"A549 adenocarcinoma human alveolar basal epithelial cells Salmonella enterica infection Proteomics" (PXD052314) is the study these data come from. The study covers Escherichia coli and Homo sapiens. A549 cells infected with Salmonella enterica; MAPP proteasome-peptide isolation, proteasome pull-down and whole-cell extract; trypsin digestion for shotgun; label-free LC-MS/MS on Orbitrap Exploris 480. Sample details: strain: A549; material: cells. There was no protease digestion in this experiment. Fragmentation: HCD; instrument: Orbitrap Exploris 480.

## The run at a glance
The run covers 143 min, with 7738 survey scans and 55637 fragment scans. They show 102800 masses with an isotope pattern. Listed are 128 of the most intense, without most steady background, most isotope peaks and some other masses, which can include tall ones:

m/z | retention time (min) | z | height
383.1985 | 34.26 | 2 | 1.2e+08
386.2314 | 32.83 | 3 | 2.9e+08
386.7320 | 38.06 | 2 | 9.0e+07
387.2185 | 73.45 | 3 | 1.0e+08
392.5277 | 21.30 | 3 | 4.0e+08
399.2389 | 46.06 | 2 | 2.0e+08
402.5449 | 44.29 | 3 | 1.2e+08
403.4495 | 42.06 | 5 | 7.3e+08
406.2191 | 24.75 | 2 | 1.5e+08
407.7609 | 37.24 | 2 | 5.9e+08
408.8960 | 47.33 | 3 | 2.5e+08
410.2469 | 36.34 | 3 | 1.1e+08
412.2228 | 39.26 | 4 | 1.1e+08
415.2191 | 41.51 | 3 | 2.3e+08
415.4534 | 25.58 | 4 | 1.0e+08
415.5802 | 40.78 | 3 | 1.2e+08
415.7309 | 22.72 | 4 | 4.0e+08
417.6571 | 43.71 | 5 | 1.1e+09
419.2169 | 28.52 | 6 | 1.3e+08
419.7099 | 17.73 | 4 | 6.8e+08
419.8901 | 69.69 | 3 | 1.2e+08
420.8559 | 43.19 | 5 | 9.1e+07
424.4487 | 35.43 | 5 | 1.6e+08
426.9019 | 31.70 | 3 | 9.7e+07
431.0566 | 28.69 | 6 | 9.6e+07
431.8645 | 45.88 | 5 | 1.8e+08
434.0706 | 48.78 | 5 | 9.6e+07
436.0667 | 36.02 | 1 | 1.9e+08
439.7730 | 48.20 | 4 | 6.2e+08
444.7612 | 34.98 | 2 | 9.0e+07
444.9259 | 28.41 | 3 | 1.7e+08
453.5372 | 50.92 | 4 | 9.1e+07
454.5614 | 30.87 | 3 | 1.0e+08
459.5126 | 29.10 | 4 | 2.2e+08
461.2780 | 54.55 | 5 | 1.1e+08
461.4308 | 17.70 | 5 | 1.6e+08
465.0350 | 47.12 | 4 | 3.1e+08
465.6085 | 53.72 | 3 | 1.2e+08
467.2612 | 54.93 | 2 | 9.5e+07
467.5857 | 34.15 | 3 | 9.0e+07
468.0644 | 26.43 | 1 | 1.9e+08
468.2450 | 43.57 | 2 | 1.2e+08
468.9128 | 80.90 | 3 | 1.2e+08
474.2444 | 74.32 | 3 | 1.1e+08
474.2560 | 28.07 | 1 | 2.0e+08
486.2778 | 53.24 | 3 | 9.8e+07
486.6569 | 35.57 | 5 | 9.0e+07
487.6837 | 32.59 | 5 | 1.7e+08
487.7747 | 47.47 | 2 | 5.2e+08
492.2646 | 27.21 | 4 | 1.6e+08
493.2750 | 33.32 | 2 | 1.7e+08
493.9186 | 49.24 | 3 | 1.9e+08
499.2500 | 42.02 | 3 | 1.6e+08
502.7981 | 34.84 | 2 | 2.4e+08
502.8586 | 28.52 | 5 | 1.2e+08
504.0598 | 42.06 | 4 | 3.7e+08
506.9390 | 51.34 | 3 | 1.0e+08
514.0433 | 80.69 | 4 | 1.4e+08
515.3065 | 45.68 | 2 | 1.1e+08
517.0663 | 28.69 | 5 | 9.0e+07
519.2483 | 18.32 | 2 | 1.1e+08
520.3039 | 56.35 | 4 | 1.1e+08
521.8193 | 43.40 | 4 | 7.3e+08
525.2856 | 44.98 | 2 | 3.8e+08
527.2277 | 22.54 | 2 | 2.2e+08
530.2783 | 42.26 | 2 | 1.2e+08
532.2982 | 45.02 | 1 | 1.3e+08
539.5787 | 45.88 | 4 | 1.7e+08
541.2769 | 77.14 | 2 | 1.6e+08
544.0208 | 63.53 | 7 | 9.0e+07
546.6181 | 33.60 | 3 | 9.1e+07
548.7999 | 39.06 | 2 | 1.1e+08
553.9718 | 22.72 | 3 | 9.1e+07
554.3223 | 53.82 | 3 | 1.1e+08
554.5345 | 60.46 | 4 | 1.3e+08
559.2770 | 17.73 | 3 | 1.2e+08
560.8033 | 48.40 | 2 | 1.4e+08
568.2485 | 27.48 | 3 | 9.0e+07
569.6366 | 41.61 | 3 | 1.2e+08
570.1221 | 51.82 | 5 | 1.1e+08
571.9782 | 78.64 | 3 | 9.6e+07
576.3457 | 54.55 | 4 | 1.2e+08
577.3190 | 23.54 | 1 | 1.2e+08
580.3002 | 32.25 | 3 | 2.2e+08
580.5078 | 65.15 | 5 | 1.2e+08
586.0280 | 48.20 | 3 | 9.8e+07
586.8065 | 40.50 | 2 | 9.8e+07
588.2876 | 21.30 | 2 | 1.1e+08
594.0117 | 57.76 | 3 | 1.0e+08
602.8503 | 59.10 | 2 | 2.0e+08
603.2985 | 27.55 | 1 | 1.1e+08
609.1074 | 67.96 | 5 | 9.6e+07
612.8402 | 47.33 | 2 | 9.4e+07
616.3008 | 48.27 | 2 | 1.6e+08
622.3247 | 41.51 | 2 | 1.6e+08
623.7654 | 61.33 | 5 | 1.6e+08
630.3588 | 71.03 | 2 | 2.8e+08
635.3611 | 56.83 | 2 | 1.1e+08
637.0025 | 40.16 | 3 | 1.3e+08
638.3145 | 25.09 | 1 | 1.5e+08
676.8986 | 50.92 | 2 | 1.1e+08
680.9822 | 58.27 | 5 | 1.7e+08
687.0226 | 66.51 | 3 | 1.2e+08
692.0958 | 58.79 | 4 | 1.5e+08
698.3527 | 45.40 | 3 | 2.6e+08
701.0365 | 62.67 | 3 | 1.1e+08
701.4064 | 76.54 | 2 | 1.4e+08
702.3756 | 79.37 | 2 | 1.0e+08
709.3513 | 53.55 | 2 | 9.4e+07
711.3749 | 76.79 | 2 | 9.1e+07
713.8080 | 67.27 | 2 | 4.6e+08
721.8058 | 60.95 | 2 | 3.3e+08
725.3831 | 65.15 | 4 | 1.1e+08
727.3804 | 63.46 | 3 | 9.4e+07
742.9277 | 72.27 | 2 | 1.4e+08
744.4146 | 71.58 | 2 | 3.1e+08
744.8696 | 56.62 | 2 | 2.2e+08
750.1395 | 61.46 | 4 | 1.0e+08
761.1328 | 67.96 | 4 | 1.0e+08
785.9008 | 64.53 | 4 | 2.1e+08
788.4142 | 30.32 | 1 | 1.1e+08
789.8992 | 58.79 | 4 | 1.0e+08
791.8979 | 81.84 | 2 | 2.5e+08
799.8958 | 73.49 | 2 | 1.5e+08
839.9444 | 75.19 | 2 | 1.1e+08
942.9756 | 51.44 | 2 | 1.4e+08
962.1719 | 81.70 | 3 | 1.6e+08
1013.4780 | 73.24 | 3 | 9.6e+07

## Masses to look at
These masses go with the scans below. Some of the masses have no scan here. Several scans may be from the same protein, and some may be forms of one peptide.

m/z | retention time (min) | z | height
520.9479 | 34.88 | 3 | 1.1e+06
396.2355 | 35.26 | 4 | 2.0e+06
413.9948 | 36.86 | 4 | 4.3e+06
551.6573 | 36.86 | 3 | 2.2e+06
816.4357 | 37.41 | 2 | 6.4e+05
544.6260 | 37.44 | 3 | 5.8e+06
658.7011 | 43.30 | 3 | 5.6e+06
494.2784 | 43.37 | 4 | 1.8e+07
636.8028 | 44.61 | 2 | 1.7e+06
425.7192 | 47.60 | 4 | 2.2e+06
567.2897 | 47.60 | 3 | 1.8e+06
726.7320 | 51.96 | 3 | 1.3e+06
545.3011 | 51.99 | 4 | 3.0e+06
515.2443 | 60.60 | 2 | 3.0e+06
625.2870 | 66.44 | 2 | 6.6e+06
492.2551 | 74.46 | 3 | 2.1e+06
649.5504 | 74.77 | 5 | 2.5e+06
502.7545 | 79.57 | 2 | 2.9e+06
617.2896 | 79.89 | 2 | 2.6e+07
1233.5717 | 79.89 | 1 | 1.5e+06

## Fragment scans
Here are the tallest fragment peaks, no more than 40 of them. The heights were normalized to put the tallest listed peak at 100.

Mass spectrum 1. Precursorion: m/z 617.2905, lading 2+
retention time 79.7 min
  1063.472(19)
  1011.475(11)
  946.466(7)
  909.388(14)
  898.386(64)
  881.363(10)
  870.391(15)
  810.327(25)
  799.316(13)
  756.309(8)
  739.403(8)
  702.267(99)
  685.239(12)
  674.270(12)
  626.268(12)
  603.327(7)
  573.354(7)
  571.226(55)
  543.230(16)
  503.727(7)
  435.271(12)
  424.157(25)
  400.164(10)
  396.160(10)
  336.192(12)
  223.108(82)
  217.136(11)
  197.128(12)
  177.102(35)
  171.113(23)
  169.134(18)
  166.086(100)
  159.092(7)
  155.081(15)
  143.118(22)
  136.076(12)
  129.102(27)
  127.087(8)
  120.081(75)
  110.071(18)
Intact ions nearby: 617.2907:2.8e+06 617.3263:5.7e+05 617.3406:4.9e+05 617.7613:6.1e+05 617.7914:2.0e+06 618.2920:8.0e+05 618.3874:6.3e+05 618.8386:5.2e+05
Fragment annotation: 166.086: y(1)+ +F, 223.108: y(2)+ +G, 336.192: y(3)+ +L, 424.157: b(4)+, 571.226: b(5)+ +F, 702.267: b(6)+ +M, 799.316: b(7)+ +P, 400.164: b(7)++, 898.386: b(8)+ +V, 1011.475: b(9)+ +L, 685.239: b(6)-NH3+, 881.363: b(8)-NH3+, 396.160: a(4)+, 543.230: a(5)+, 674.270: a(6)+, 870.391: a(8)+, 143.118: int(LG-CO), 169.134: int(PV-CO), 171.113: int(LG), 197.128: int(PV), 110.071: imm. H, 120.081: imm. F
What it could be: {"NDGHFMPVLGF": "secure"}
Protein: Aldo-keto reductase family 1 member C1 (AKR1C1, Q04828) (or a close relative)

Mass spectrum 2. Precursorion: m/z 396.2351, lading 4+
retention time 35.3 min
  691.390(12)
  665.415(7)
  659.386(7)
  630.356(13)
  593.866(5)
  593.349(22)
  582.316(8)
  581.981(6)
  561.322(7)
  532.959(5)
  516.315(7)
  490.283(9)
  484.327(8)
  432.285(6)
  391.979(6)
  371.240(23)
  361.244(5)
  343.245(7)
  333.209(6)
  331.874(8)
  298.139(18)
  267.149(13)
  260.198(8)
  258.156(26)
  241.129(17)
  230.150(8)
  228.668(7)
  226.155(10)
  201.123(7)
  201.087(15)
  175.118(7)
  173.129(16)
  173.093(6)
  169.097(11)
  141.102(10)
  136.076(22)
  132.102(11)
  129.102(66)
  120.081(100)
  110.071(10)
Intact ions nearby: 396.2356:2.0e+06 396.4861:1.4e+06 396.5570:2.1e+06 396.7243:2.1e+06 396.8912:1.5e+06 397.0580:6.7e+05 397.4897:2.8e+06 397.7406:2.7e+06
Fragment annotation: 132.102: y(1)+ +L, 260.198: y(2)+ +K, 361.244: y(3)+ +T, 432.285: y(4)+ +A, 561.322: y(5)+ +E, 169.097: b(2)+ +PA, 298.139: b(3)+ +E, 141.102: a(2)+, 391.979: parent-NH3++++
What it could be: {"PAEVPKSKALEATKL": "secure"}
Protein: Aldo-keto reductase family 1 member C1 (AKR1C1, Q04828)

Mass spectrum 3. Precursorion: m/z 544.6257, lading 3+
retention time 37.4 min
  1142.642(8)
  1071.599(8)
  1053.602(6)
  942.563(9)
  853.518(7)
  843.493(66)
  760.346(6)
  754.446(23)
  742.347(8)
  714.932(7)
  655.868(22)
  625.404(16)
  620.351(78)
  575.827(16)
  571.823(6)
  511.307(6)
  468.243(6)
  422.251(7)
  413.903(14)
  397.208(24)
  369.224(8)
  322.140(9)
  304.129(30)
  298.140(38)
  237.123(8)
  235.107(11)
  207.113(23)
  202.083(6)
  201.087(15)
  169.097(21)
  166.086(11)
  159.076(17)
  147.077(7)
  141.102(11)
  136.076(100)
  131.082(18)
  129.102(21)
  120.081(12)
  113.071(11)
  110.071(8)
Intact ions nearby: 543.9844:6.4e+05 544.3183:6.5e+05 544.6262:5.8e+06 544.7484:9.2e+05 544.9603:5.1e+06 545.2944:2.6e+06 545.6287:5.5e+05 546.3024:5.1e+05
Fragment annotation: 843.493: y(8)+, 422.251: y(8)++, 942.563: y(9)+ +V, 1071.599: y(10)+ +E, 1142.642: y(11)+ +A, 571.823: y(11)++, 620.351: y(12)++ +P, 655.868: y(13)++ +A, 159.076: b(2)+ +GT, 322.140: b(3)+ +Y, 201.087: y(2)-H2O+, 1053.602: y(10)-H2O+, 304.129: b(3)-H2O+, 131.082: a(2)+, 141.102: int(AP-CO), 169.097: int(AP), 207.113: int(YA-CO), 235.107: int(YA), 298.140: int(PAE), 397.208: int(PAEV), 625.404: int(PKSKAL), 136.076: imm. Y
What it could be: {"GTYAPAEVPKSKALEA": "probable"}
Protein: Aldo-keto reductase family 1 member C1 (AKR1C1, Q04828) (or a close relative)

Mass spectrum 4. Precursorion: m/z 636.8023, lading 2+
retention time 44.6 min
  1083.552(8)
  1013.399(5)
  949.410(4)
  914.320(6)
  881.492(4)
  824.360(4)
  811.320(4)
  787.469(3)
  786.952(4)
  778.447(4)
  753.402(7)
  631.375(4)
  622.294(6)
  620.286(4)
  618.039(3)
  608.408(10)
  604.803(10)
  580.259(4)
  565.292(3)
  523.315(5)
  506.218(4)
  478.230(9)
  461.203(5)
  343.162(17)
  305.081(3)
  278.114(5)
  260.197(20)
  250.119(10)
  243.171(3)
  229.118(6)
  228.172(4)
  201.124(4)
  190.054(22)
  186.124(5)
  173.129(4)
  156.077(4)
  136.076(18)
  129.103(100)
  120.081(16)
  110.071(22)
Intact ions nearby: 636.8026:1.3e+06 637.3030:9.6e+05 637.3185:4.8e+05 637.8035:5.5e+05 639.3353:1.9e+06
Fragment annotation: 260.197: y(2)+ +KL, 753.402: y(6)+, 881.492: y(7)+ +K, 1083.552: y(9)+ +DS, 190.054: b(1)+ +(+42.01)-M(+15.99), 305.081: b(2)+ +D, 243.171: y(2)-NH3+, 949.410: b(8)-CH4SO+, 604.803: parent-CH4SO++, 136.076: imm. Y
What it could be: {"(+42.01)-M(+15.99)DSKYQCVKL": "secure"}
Protein: Aldo-keto reductase family 1 member C1 (AKR1C1, Q04828) (or a close relative)

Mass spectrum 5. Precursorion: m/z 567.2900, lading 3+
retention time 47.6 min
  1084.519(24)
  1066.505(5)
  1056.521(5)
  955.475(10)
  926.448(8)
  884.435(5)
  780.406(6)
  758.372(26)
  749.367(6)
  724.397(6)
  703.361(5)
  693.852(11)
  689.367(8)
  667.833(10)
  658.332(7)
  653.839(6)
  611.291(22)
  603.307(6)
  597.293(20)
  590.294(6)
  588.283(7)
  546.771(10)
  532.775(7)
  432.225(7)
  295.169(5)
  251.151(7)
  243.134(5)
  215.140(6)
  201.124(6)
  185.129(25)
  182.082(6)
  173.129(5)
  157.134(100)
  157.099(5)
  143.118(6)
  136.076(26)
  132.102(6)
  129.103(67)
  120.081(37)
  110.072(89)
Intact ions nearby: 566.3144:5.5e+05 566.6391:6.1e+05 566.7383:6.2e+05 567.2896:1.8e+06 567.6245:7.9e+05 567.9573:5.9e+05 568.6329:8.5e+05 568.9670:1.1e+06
Fragment annotation: 182.082: y(1)+ +Y, 295.169: y(2)+ +L, 432.225: y(3)+ +H, 590.294: y(5)+ +SA, 658.332: y(11)++, 693.852: y(12)++ +A, 758.372: y(13)++ +E, 185.129: b(2)+ +AI, 749.367: y(13)-H2O++, 157.134: a(2)+, 215.140: int(IE-CO), 243.134: int(IE), 251.151: int(HI), 110.072: imm. H, 120.081: imm. F, 136.076: imm. Y
What it could be: {"AIEAGFRHIDSAHLY": "secure"}
Protein: Aldo-keto reductase family 1 member C1 (AKR1C1, Q04828) (or a close relative)

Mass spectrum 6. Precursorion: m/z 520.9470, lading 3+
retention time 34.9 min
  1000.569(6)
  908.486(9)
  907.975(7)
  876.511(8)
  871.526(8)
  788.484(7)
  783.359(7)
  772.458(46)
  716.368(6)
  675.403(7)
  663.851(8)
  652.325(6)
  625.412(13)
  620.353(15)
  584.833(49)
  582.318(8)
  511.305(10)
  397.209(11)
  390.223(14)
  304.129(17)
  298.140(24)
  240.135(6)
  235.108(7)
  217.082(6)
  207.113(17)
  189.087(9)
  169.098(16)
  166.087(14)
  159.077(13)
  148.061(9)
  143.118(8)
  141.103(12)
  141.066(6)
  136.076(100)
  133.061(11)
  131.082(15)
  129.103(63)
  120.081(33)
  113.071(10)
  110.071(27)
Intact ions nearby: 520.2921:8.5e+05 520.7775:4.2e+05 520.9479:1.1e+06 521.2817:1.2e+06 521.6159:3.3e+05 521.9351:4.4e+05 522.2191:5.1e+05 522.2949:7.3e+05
Compared with scan 3, this peptide measures about 71.04 Da lighter. The peaks in common include that scan's b(2)+. Shifted by that mass, divided by the ion's charge: scan 3's y(8)+ to 772.458 (y(7)+ here), y(9)+ to 871.526 (y(8)+ here), y(10)+ to 1000.569 (y(9)+ here), y(12)++ to 584.833 (y(11)++ here), y(13)++ to 620.353 (y(12)++ here).
Fragment annotation: 148.061: y(1)+ +E, 675.403: y(6)+, 772.458: y(7)+ +P, 871.526: y(8)+ +V, 1000.569: y(9)+ +E, 584.833: y(11)++ +PA, 620.353: y(12)++ +A, 159.077: b(2)+ +GT, 141.066: b(2)-H2O+, 304.129: b(3)-H2O+, 131.082: a(2)+, 141.103: int(AP-CO), 169.098: int(AP), 207.113: int(YA-CO), 235.108: int(YA), 240.135: int(APA), 298.140: int(PAE), 397.209: int(PAEV), 136.076: imm. Y
What it could be: {"GTYAPAEVPKSKALE": "secure"}
Protein: Aldo-keto reductase family 1 member C1 (AKR1C1, Q04828) (or a close relative)

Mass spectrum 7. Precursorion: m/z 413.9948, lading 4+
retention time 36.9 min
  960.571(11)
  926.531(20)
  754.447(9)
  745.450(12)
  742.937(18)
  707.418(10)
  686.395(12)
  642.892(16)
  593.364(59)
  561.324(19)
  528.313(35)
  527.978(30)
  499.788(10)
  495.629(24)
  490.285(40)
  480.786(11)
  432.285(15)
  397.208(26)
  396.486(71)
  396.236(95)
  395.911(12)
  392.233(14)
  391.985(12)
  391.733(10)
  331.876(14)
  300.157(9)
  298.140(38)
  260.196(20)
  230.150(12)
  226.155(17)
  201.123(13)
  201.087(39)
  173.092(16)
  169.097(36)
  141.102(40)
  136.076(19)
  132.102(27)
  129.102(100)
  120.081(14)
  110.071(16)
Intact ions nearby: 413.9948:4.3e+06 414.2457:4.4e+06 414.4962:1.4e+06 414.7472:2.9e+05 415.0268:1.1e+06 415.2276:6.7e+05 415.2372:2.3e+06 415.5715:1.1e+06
Relative to scan 2, this peptide measures about 71.04 Da heavier. The peaks in common include scan 2's y(1)+, y(2)+, y(4)+ and y(5)+.
Fragment annotation: 132.102: y(1)+ +L, 260.196: y(2)+ +K, 432.285: y(4)+ +AT, 561.324: y(5)+ +E, 745.450: y(7)+ +AL, 960.571: y(9)+ +SK, 480.786: y(9)++, 593.364: y(11)++ +PK, 395.911: y(11)+++, 642.892: y(12)++ +V, 707.418: y(13)++ +E, 742.937: y(14)++ +A, 495.629: y(14)+++, 527.978: y(15)+++ +P, 396.236: y(15)++++, 169.097: b(2)+ +AP, 490.285: b(10)++, 141.102: a(2)+, 298.140: int(PAE), 300.157: int(AEV), 397.208: int(PAEV), 396.486: y(15)++++ M+1, 528.313: y(15)+++ M+1
What it could be: {"APAEVPKSKALEATKL": "secure"}
Protein: Aldo-keto reductase family 1 member C1 (AKR1C1, Q04828)

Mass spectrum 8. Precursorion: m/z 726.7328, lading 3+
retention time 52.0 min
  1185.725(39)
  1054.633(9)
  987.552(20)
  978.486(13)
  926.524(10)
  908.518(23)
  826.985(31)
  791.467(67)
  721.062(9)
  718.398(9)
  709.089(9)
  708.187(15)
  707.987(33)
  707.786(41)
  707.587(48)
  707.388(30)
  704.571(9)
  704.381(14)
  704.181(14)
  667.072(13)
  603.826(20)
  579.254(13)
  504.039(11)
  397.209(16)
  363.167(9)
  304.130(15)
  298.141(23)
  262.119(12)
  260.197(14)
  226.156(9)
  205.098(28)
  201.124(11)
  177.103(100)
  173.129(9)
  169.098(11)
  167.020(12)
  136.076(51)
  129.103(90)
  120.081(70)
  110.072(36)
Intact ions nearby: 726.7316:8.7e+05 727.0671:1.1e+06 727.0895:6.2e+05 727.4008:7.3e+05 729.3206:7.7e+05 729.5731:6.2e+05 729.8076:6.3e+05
Fragment annotation: 260.197: y(2)+ +KL, 1185.725: y(11)+, 791.467: y(15)++, 826.985: y(16)++ +A, 908.518: y(17)++ +Y, 987.552: y(19)++ +GT, 205.098: b(2)+ +GF, 262.119: b(3)+ +G, 363.167: b(4)+ +T, 579.254: b(6)-H2O+, 177.103: a(2)+, 721.062: parent-NH3+++, 169.098: int(AP), 226.156: int(PK), 298.141: int(PAE), 397.209: int(PAEV), 120.081: imm. F, 136.076: imm. Y
What it could be: {"GFGTYAPAEVPKSKALEATKL": "probable"}
Protein: Aldo-keto reductase family 1 member C1 (AKR1C1, Q04828)

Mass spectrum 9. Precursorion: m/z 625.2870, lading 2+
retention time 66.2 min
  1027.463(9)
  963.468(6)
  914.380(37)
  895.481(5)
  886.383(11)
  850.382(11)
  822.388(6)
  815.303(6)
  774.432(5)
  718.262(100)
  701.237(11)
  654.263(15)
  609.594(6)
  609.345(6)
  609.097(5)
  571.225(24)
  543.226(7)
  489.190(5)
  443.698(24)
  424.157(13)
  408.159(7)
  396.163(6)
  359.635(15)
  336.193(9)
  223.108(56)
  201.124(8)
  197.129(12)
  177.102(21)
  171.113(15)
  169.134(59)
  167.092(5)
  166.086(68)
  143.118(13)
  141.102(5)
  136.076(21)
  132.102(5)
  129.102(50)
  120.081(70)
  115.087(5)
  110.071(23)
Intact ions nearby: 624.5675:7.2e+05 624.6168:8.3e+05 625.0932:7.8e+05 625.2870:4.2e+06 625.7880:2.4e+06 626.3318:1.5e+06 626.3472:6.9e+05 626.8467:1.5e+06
Compared with scan 1, the neutral mass is about 15.99 Da heavier. Recurring here: that scan's b(4)+, b(5)+, y(1)+, y(2)+ and y(3)+. Shifted by that mass, divided by the ion's charge: that scan's b(6)+ to 718.262, b(7)+ to 815.303, b(7)++ to 408.159, b(8)+ to 914.380, b(9)+ to 1027.463.
Fragment annotation: 166.086: y(1)+ +F, 223.108: y(2)+ +G, 336.193: y(3)+ +L, 963.468: y(8)+, 424.157: b(4)+, 571.225: b(5)+ +F, 718.262: b(6)+ +M(+15.99), 359.635: b(6)++, 815.303: b(7)+ +P, 408.159: b(7)++, 914.380: b(8)+ +V, 1027.463: b(9)+ +L, 654.263: b(6)-CH4SO+, 701.237: b(6)-NH3+, 850.382: b(8)-CH4SO+, 396.163: a(4)+, 543.226: a(5)+, 886.383: a(8)+, 143.118: int(LG-CO), 169.134: int(PV-CO), 171.113: int(LG), 197.129: int(PV), 489.190: int(GHFM(+15.99)), 110.071: imm. H, 120.081: imm. F, 167.092: y(1)+ M+1
What it could be: {"NDGHFM(+15.99)PVLGF": "secure"}
Protein: Aldo-keto reductase family 1 member C1 (AKR1C1, Q04828) (or a close relative)

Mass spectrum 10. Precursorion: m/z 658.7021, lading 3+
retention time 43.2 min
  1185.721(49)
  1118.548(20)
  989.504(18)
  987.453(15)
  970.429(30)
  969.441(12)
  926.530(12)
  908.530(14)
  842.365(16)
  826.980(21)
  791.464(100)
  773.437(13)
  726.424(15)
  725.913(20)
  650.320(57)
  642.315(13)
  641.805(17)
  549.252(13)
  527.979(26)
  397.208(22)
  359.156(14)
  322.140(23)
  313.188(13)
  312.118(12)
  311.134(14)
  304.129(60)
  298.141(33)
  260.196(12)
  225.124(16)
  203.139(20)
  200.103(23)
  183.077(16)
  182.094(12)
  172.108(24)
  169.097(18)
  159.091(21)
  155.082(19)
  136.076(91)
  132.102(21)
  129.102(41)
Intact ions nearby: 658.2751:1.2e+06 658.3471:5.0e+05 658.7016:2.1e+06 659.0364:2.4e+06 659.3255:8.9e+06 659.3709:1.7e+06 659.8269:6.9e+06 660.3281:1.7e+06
Compared with scan 8, the neutral mass is about 204.09 Da lighter. Recurring here: that scan's y(2)+, y(11)+, y(15)++ and y(16)++.
Fragment annotation: 132.102: y(1)+ +L, 260.196: y(2)+ +K, 1185.721: y(11)+, 791.464: y(15)++, 826.980: y(16)++ +A, 322.140: b(3)+ +GTY, 304.129: b(3)-H2O+, 298.141: int(PAE), 313.188: int(PKS), 397.208: int(PAEV), 136.076: imm. Y
What it could be: {"GTYAPAEVPKSKALEATKL": "probable"}
Protein: Aldo-keto reductase family 1 member C1 (AKR1C1, Q04828)

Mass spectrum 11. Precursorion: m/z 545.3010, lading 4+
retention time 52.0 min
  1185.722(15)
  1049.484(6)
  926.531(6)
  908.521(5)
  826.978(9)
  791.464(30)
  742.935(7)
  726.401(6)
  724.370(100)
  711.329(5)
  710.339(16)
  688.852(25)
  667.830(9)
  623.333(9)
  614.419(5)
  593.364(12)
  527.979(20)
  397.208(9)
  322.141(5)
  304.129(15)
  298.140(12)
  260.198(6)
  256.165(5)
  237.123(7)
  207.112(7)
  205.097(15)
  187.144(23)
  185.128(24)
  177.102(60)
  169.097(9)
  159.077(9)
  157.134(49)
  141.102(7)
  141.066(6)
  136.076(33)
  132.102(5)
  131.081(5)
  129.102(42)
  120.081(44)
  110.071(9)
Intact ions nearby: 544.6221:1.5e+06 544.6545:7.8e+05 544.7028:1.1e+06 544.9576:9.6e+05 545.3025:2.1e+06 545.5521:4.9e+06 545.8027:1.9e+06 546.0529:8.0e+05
The same neutral mass as scan 8, at another charge and at about the same time. Recurring here: scan 8's b(2)+, y(2)+, y(11)+, y(15)++, y(16)++ and y(17)++.
Fragment annotation: 132.102: y(1)+ +L, 260.198: y(2)+ +K, 1185.722: y(11)+, 593.364: y(11)++, 742.935: y(14)++ +AEV, 791.464: y(15)++ +P, 527.979: y(15)+++, 826.978: y(16)++ +A, 908.521: y(17)++ +Y, 205.097: b(2)+ +GF, 177.102: a(2)+, 298.140: int(PAE), 304.129: int(GTY-H2O), 322.141: int(GTY), 397.208: int(PAEV), 120.081: imm. F, 136.076: imm. Y
What it could be: {"GFGTYAPAEVPKSKALEATKL": "probable"}
Protein: Aldo-keto reductase family 1 member C1 (AKR1C1, Q04828)

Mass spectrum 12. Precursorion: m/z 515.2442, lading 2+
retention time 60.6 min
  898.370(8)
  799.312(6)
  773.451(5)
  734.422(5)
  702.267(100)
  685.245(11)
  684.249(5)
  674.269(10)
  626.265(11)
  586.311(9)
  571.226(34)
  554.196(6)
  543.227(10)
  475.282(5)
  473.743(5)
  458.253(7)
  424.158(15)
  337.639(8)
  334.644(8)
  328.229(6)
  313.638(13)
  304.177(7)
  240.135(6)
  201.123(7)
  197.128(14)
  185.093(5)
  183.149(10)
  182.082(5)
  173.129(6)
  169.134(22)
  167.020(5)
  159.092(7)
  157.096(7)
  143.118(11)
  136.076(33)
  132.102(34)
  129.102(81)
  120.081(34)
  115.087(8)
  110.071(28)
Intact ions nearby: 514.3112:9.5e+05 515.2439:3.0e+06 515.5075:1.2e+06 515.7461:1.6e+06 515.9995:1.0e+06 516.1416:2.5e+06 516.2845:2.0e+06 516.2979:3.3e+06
Compared with scan 1, this peptide measures about 204.09 Da lighter. Shared peaks include that scan's b(4)+, b(5)+, b(6)+ and b(7)+. Shifted by that mass: scan 1's y(3)+ to 132.102 (y(1)+ here).
Fragment annotation: 132.102: y(1)+ +L, 424.158: b(4)+, 571.226: b(5)+ +F, 702.267: b(6)+ +M, 799.312: b(7)+ +P, 554.196: b(5)-NH3+, 684.249: b(6)-H2O+, 685.245: b(6)-NH3+, 543.227: a(5)+, 674.269: a(6)+, 169.134: int(PV-CO), 197.128: int(PV), 110.071: imm. H, 120.081: imm. F
What it could be: {"NDGHFMPVL": "secure"}
Protein: Aldo-keto reductase family 1 member C1 (AKR1C1, Q04828) (or a close relative)

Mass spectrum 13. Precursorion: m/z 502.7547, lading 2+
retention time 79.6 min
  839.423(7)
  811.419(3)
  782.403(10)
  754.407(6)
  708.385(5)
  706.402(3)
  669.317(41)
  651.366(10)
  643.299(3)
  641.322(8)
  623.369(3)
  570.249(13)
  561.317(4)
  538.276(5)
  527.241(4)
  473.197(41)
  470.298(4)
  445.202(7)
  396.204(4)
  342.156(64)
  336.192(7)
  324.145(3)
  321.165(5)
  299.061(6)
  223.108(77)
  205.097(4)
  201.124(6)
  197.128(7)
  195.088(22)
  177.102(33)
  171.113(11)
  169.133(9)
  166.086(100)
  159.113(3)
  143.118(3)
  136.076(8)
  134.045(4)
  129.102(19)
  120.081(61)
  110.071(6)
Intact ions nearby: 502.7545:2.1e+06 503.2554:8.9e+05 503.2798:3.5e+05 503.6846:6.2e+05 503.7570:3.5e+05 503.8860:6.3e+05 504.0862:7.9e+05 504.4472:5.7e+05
Against scan 1, this peptide measures about 229.07 Da lighter. The peaks in common include scan 1's y(1)+, y(2)+ and y(3)+. Shifted by that mass: that scan's b(4)+ to 195.088 (b(2)+ here), b(5)+ to 342.156 (b(3)+ here), b(6)+ to 473.197 (b(4)+ here), b(7)+ to 570.249 (b(5)+ here), b(8)+ to 669.317 (b(6)+ here).
Fragment annotation: 166.086: y(1)+ +F, 223.108: y(2)+ +G, 336.192: y(3)+ +L, 195.088: b(2)+ +GH, 342.156: b(3)+ +F, 473.197: b(4)+ +M, 570.249: b(5)+ +P, 669.317: b(6)+ +V, 782.403: b(7)+ +L, 839.423: b(8)+ +G, 205.097: y(2)-H2O+, 324.145: b(3)-H2O+, 445.202: a(4)+, 641.322: a(6)+, 754.407: a(7)+, 143.118: int(LG-CO), 169.133: int(PV-CO), 171.113: int(LG), 197.128: int(PV), 110.071: imm. H, 120.081: imm. F
What it could be: {"GHFMPVLGF": "secure"}
Protein: Aldo-keto reductase family 1 member C1 (AKR1C1, Q04828) (or a close relative)

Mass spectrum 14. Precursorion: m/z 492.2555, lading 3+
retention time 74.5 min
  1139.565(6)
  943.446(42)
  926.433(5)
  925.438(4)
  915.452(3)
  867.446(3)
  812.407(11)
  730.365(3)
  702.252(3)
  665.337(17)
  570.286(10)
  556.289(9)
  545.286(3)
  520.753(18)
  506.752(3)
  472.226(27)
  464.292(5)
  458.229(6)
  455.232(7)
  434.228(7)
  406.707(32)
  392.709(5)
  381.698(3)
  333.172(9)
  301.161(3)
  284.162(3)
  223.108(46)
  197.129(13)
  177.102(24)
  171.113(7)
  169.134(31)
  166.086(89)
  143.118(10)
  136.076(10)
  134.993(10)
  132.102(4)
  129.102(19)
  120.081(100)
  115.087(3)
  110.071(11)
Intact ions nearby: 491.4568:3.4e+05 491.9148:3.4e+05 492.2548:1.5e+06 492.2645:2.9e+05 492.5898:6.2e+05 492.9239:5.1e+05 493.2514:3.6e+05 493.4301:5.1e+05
Against scan 1, the neutral mass is about 241.18 Da heavier. Shared peaks include that scan's y(1)+ and y(2)+. Shifted by that mass, divided by the ion's charge: scan 1's b(4)+ to 665.337 (b(6)+ here), b(5)+ to 812.407 (b(7)+ here), b(6)+ to 943.446 (b(8)+ here), b(7)++ to 520.753 (b(9)++ here), b(8)+ to 1139.565 (b(10)+ here).
Fragment annotation: 166.086: y(1)+ +F, 223.108: y(2)+ +G, 665.337: b(6)+, 333.172: b(6)++, 812.407: b(7)+ +F, 406.707: b(7)++, 943.446: b(8)+ +M, 472.226: b(8)++, 520.753: b(9)++ +P, 1139.565: b(10)+ +V, 570.286: b(10)++, 925.438: b(8)-H2O+, 915.452: a(8)+, 143.118: int(LG-CO), 169.134: int(PV-CO), 171.113: int(LG), 197.129: int(PV), 110.071: imm. H, 120.081: imm. F
What it could be: {"KLNDGHFMPVLGF": "secure"}
Protein: Aldo-keto reductase family 1 member C1 (AKR1C1, Q04828) (or a close relative)

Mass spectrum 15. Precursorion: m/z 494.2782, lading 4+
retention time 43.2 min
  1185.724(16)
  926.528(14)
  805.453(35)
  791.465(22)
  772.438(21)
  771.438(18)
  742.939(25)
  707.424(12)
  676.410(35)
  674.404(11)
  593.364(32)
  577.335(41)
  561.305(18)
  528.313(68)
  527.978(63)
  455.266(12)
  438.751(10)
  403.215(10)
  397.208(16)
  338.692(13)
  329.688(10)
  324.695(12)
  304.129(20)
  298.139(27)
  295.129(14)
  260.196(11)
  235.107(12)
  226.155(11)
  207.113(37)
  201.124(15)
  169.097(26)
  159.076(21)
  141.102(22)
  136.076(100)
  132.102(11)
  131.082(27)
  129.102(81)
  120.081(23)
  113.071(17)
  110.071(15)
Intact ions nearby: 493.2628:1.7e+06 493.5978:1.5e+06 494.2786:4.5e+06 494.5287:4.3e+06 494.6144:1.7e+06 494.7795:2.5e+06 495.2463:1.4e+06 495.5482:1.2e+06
The same neutral mass as scan 10, at another charge and at about the same time. Shared peaks include scan 10's y(1)+, y(2)+, y(11)+ and y(15)++.
Fragment annotation: 132.102: y(1)+ +L, 260.196: y(2)+ +K, 674.404: y(6)+, 1185.724: y(11)+, 593.364: y(11)++, 707.424: y(13)++ +EV, 742.939: y(14)++ +A, 791.465: y(15)++ +P, 527.978: y(15)+++, 159.076: b(2)+ +GT, 304.129: b(3)-H2O+, 131.082: a(2)+, 298.139: int(PAE), 397.208: int(PAEV), 136.076: imm. Y, 528.313: y(15)+++ M+1
What it could be: {"GTYAPAEVPKSKALEATKL": "probable"}
Protein: Aldo-keto reductase family 1 member C1 (AKR1C1, Q04828)

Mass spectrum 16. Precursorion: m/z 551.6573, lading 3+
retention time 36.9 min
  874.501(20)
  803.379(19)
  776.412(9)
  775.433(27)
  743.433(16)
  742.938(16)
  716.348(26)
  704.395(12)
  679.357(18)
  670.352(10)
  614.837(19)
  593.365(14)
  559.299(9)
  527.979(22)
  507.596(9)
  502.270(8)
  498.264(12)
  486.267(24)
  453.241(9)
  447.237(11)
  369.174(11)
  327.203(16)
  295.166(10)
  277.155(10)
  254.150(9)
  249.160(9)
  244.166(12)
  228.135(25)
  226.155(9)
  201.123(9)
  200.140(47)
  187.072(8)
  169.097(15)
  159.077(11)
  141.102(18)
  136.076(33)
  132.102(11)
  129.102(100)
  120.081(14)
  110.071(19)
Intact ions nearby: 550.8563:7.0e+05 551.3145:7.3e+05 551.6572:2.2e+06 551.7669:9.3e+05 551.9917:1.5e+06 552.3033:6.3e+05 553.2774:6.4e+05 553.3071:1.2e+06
Same neutral mass as scan 7, in a different charge state and at about the same time. Shared peaks include scan 7's b(2)+, y(1)+, y(11)++, y(14)++ and y(15)+++.
Fragment annotation: 132.102: y(1)+ +L, 593.365: y(11)++, 742.938: y(14)++ +AEV, 527.979: y(15)+++ +P, 169.097: b(2)+ +AP, 369.174: b(4)+ +AE, 141.102: a(2)+, 743.433: y(14)++ M+1
What it could be: {"APAEVPKSKALEATKL": "probable"}
Protein: Aldo-keto reductase family 1 member C1 (AKR1C1, Q04828)

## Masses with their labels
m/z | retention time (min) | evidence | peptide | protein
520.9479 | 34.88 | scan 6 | GTYAPAEVPKSKALE | AKR1C1 (or a close relative)
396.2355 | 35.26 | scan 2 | PAEVPKSKALEATKL | AKR1C1
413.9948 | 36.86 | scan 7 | APAEVPKSKALEATKL | AKR1C1
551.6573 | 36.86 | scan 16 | APAEVPKSKALEATKL | AKR1C1
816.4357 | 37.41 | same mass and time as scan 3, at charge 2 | GTYAPAEVPKSKALEA | AKR1C1 (or a close relative)
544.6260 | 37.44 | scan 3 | GTYAPAEVPKSKALEA | AKR1C1 (or a close relative)
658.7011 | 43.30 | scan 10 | GTYAPAEVPKSKALEATKL | AKR1C1
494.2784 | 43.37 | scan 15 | GTYAPAEVPKSKALEATKL | AKR1C1
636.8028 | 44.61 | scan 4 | (+42.01)-M(+15.99)DSKYQCVKL | AKR1C1 (or a close relative)
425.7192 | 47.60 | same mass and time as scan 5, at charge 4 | AIEAGFRHIDSAHLY | AKR1C1 (or a close relative)
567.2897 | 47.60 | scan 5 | AIEAGFRHIDSAHLY | AKR1C1 (or a close relative)
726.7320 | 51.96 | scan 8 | GFGTYAPAEVPKSKALEATKL | AKR1C1
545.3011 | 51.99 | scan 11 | GFGTYAPAEVPKSKALEATKL | AKR1C1
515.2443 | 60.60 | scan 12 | NDGHFMPVL | AKR1C1 (or a close relative)
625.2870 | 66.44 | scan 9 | NDGHFM(+15.99)PVLGF | AKR1C1 (or a close relative)
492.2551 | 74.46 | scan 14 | KLNDGHFMPVLGF | AKR1C1 (or a close relative)
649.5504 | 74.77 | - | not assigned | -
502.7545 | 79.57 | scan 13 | GHFMPVLGF | AKR1C1 (or a close relative)
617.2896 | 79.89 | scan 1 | NDGHFMPVLGF | AKR1C1 (or a close relative)
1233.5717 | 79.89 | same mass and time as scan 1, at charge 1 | NDGHFMPVLGF | AKR1C1 (or a close relative)

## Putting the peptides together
- Scans 1, 2, 3, 4, 5, 6, 7, 8, 9, 10, 11, 12, 13, 14, 15 and 16: 12 peptides of Aldo-keto reductase family 1 member C1 (AKR1C1, Q04828). These scans cover residues 1-55 of its 323 residues. 8 of the peptides could also come from a close relative.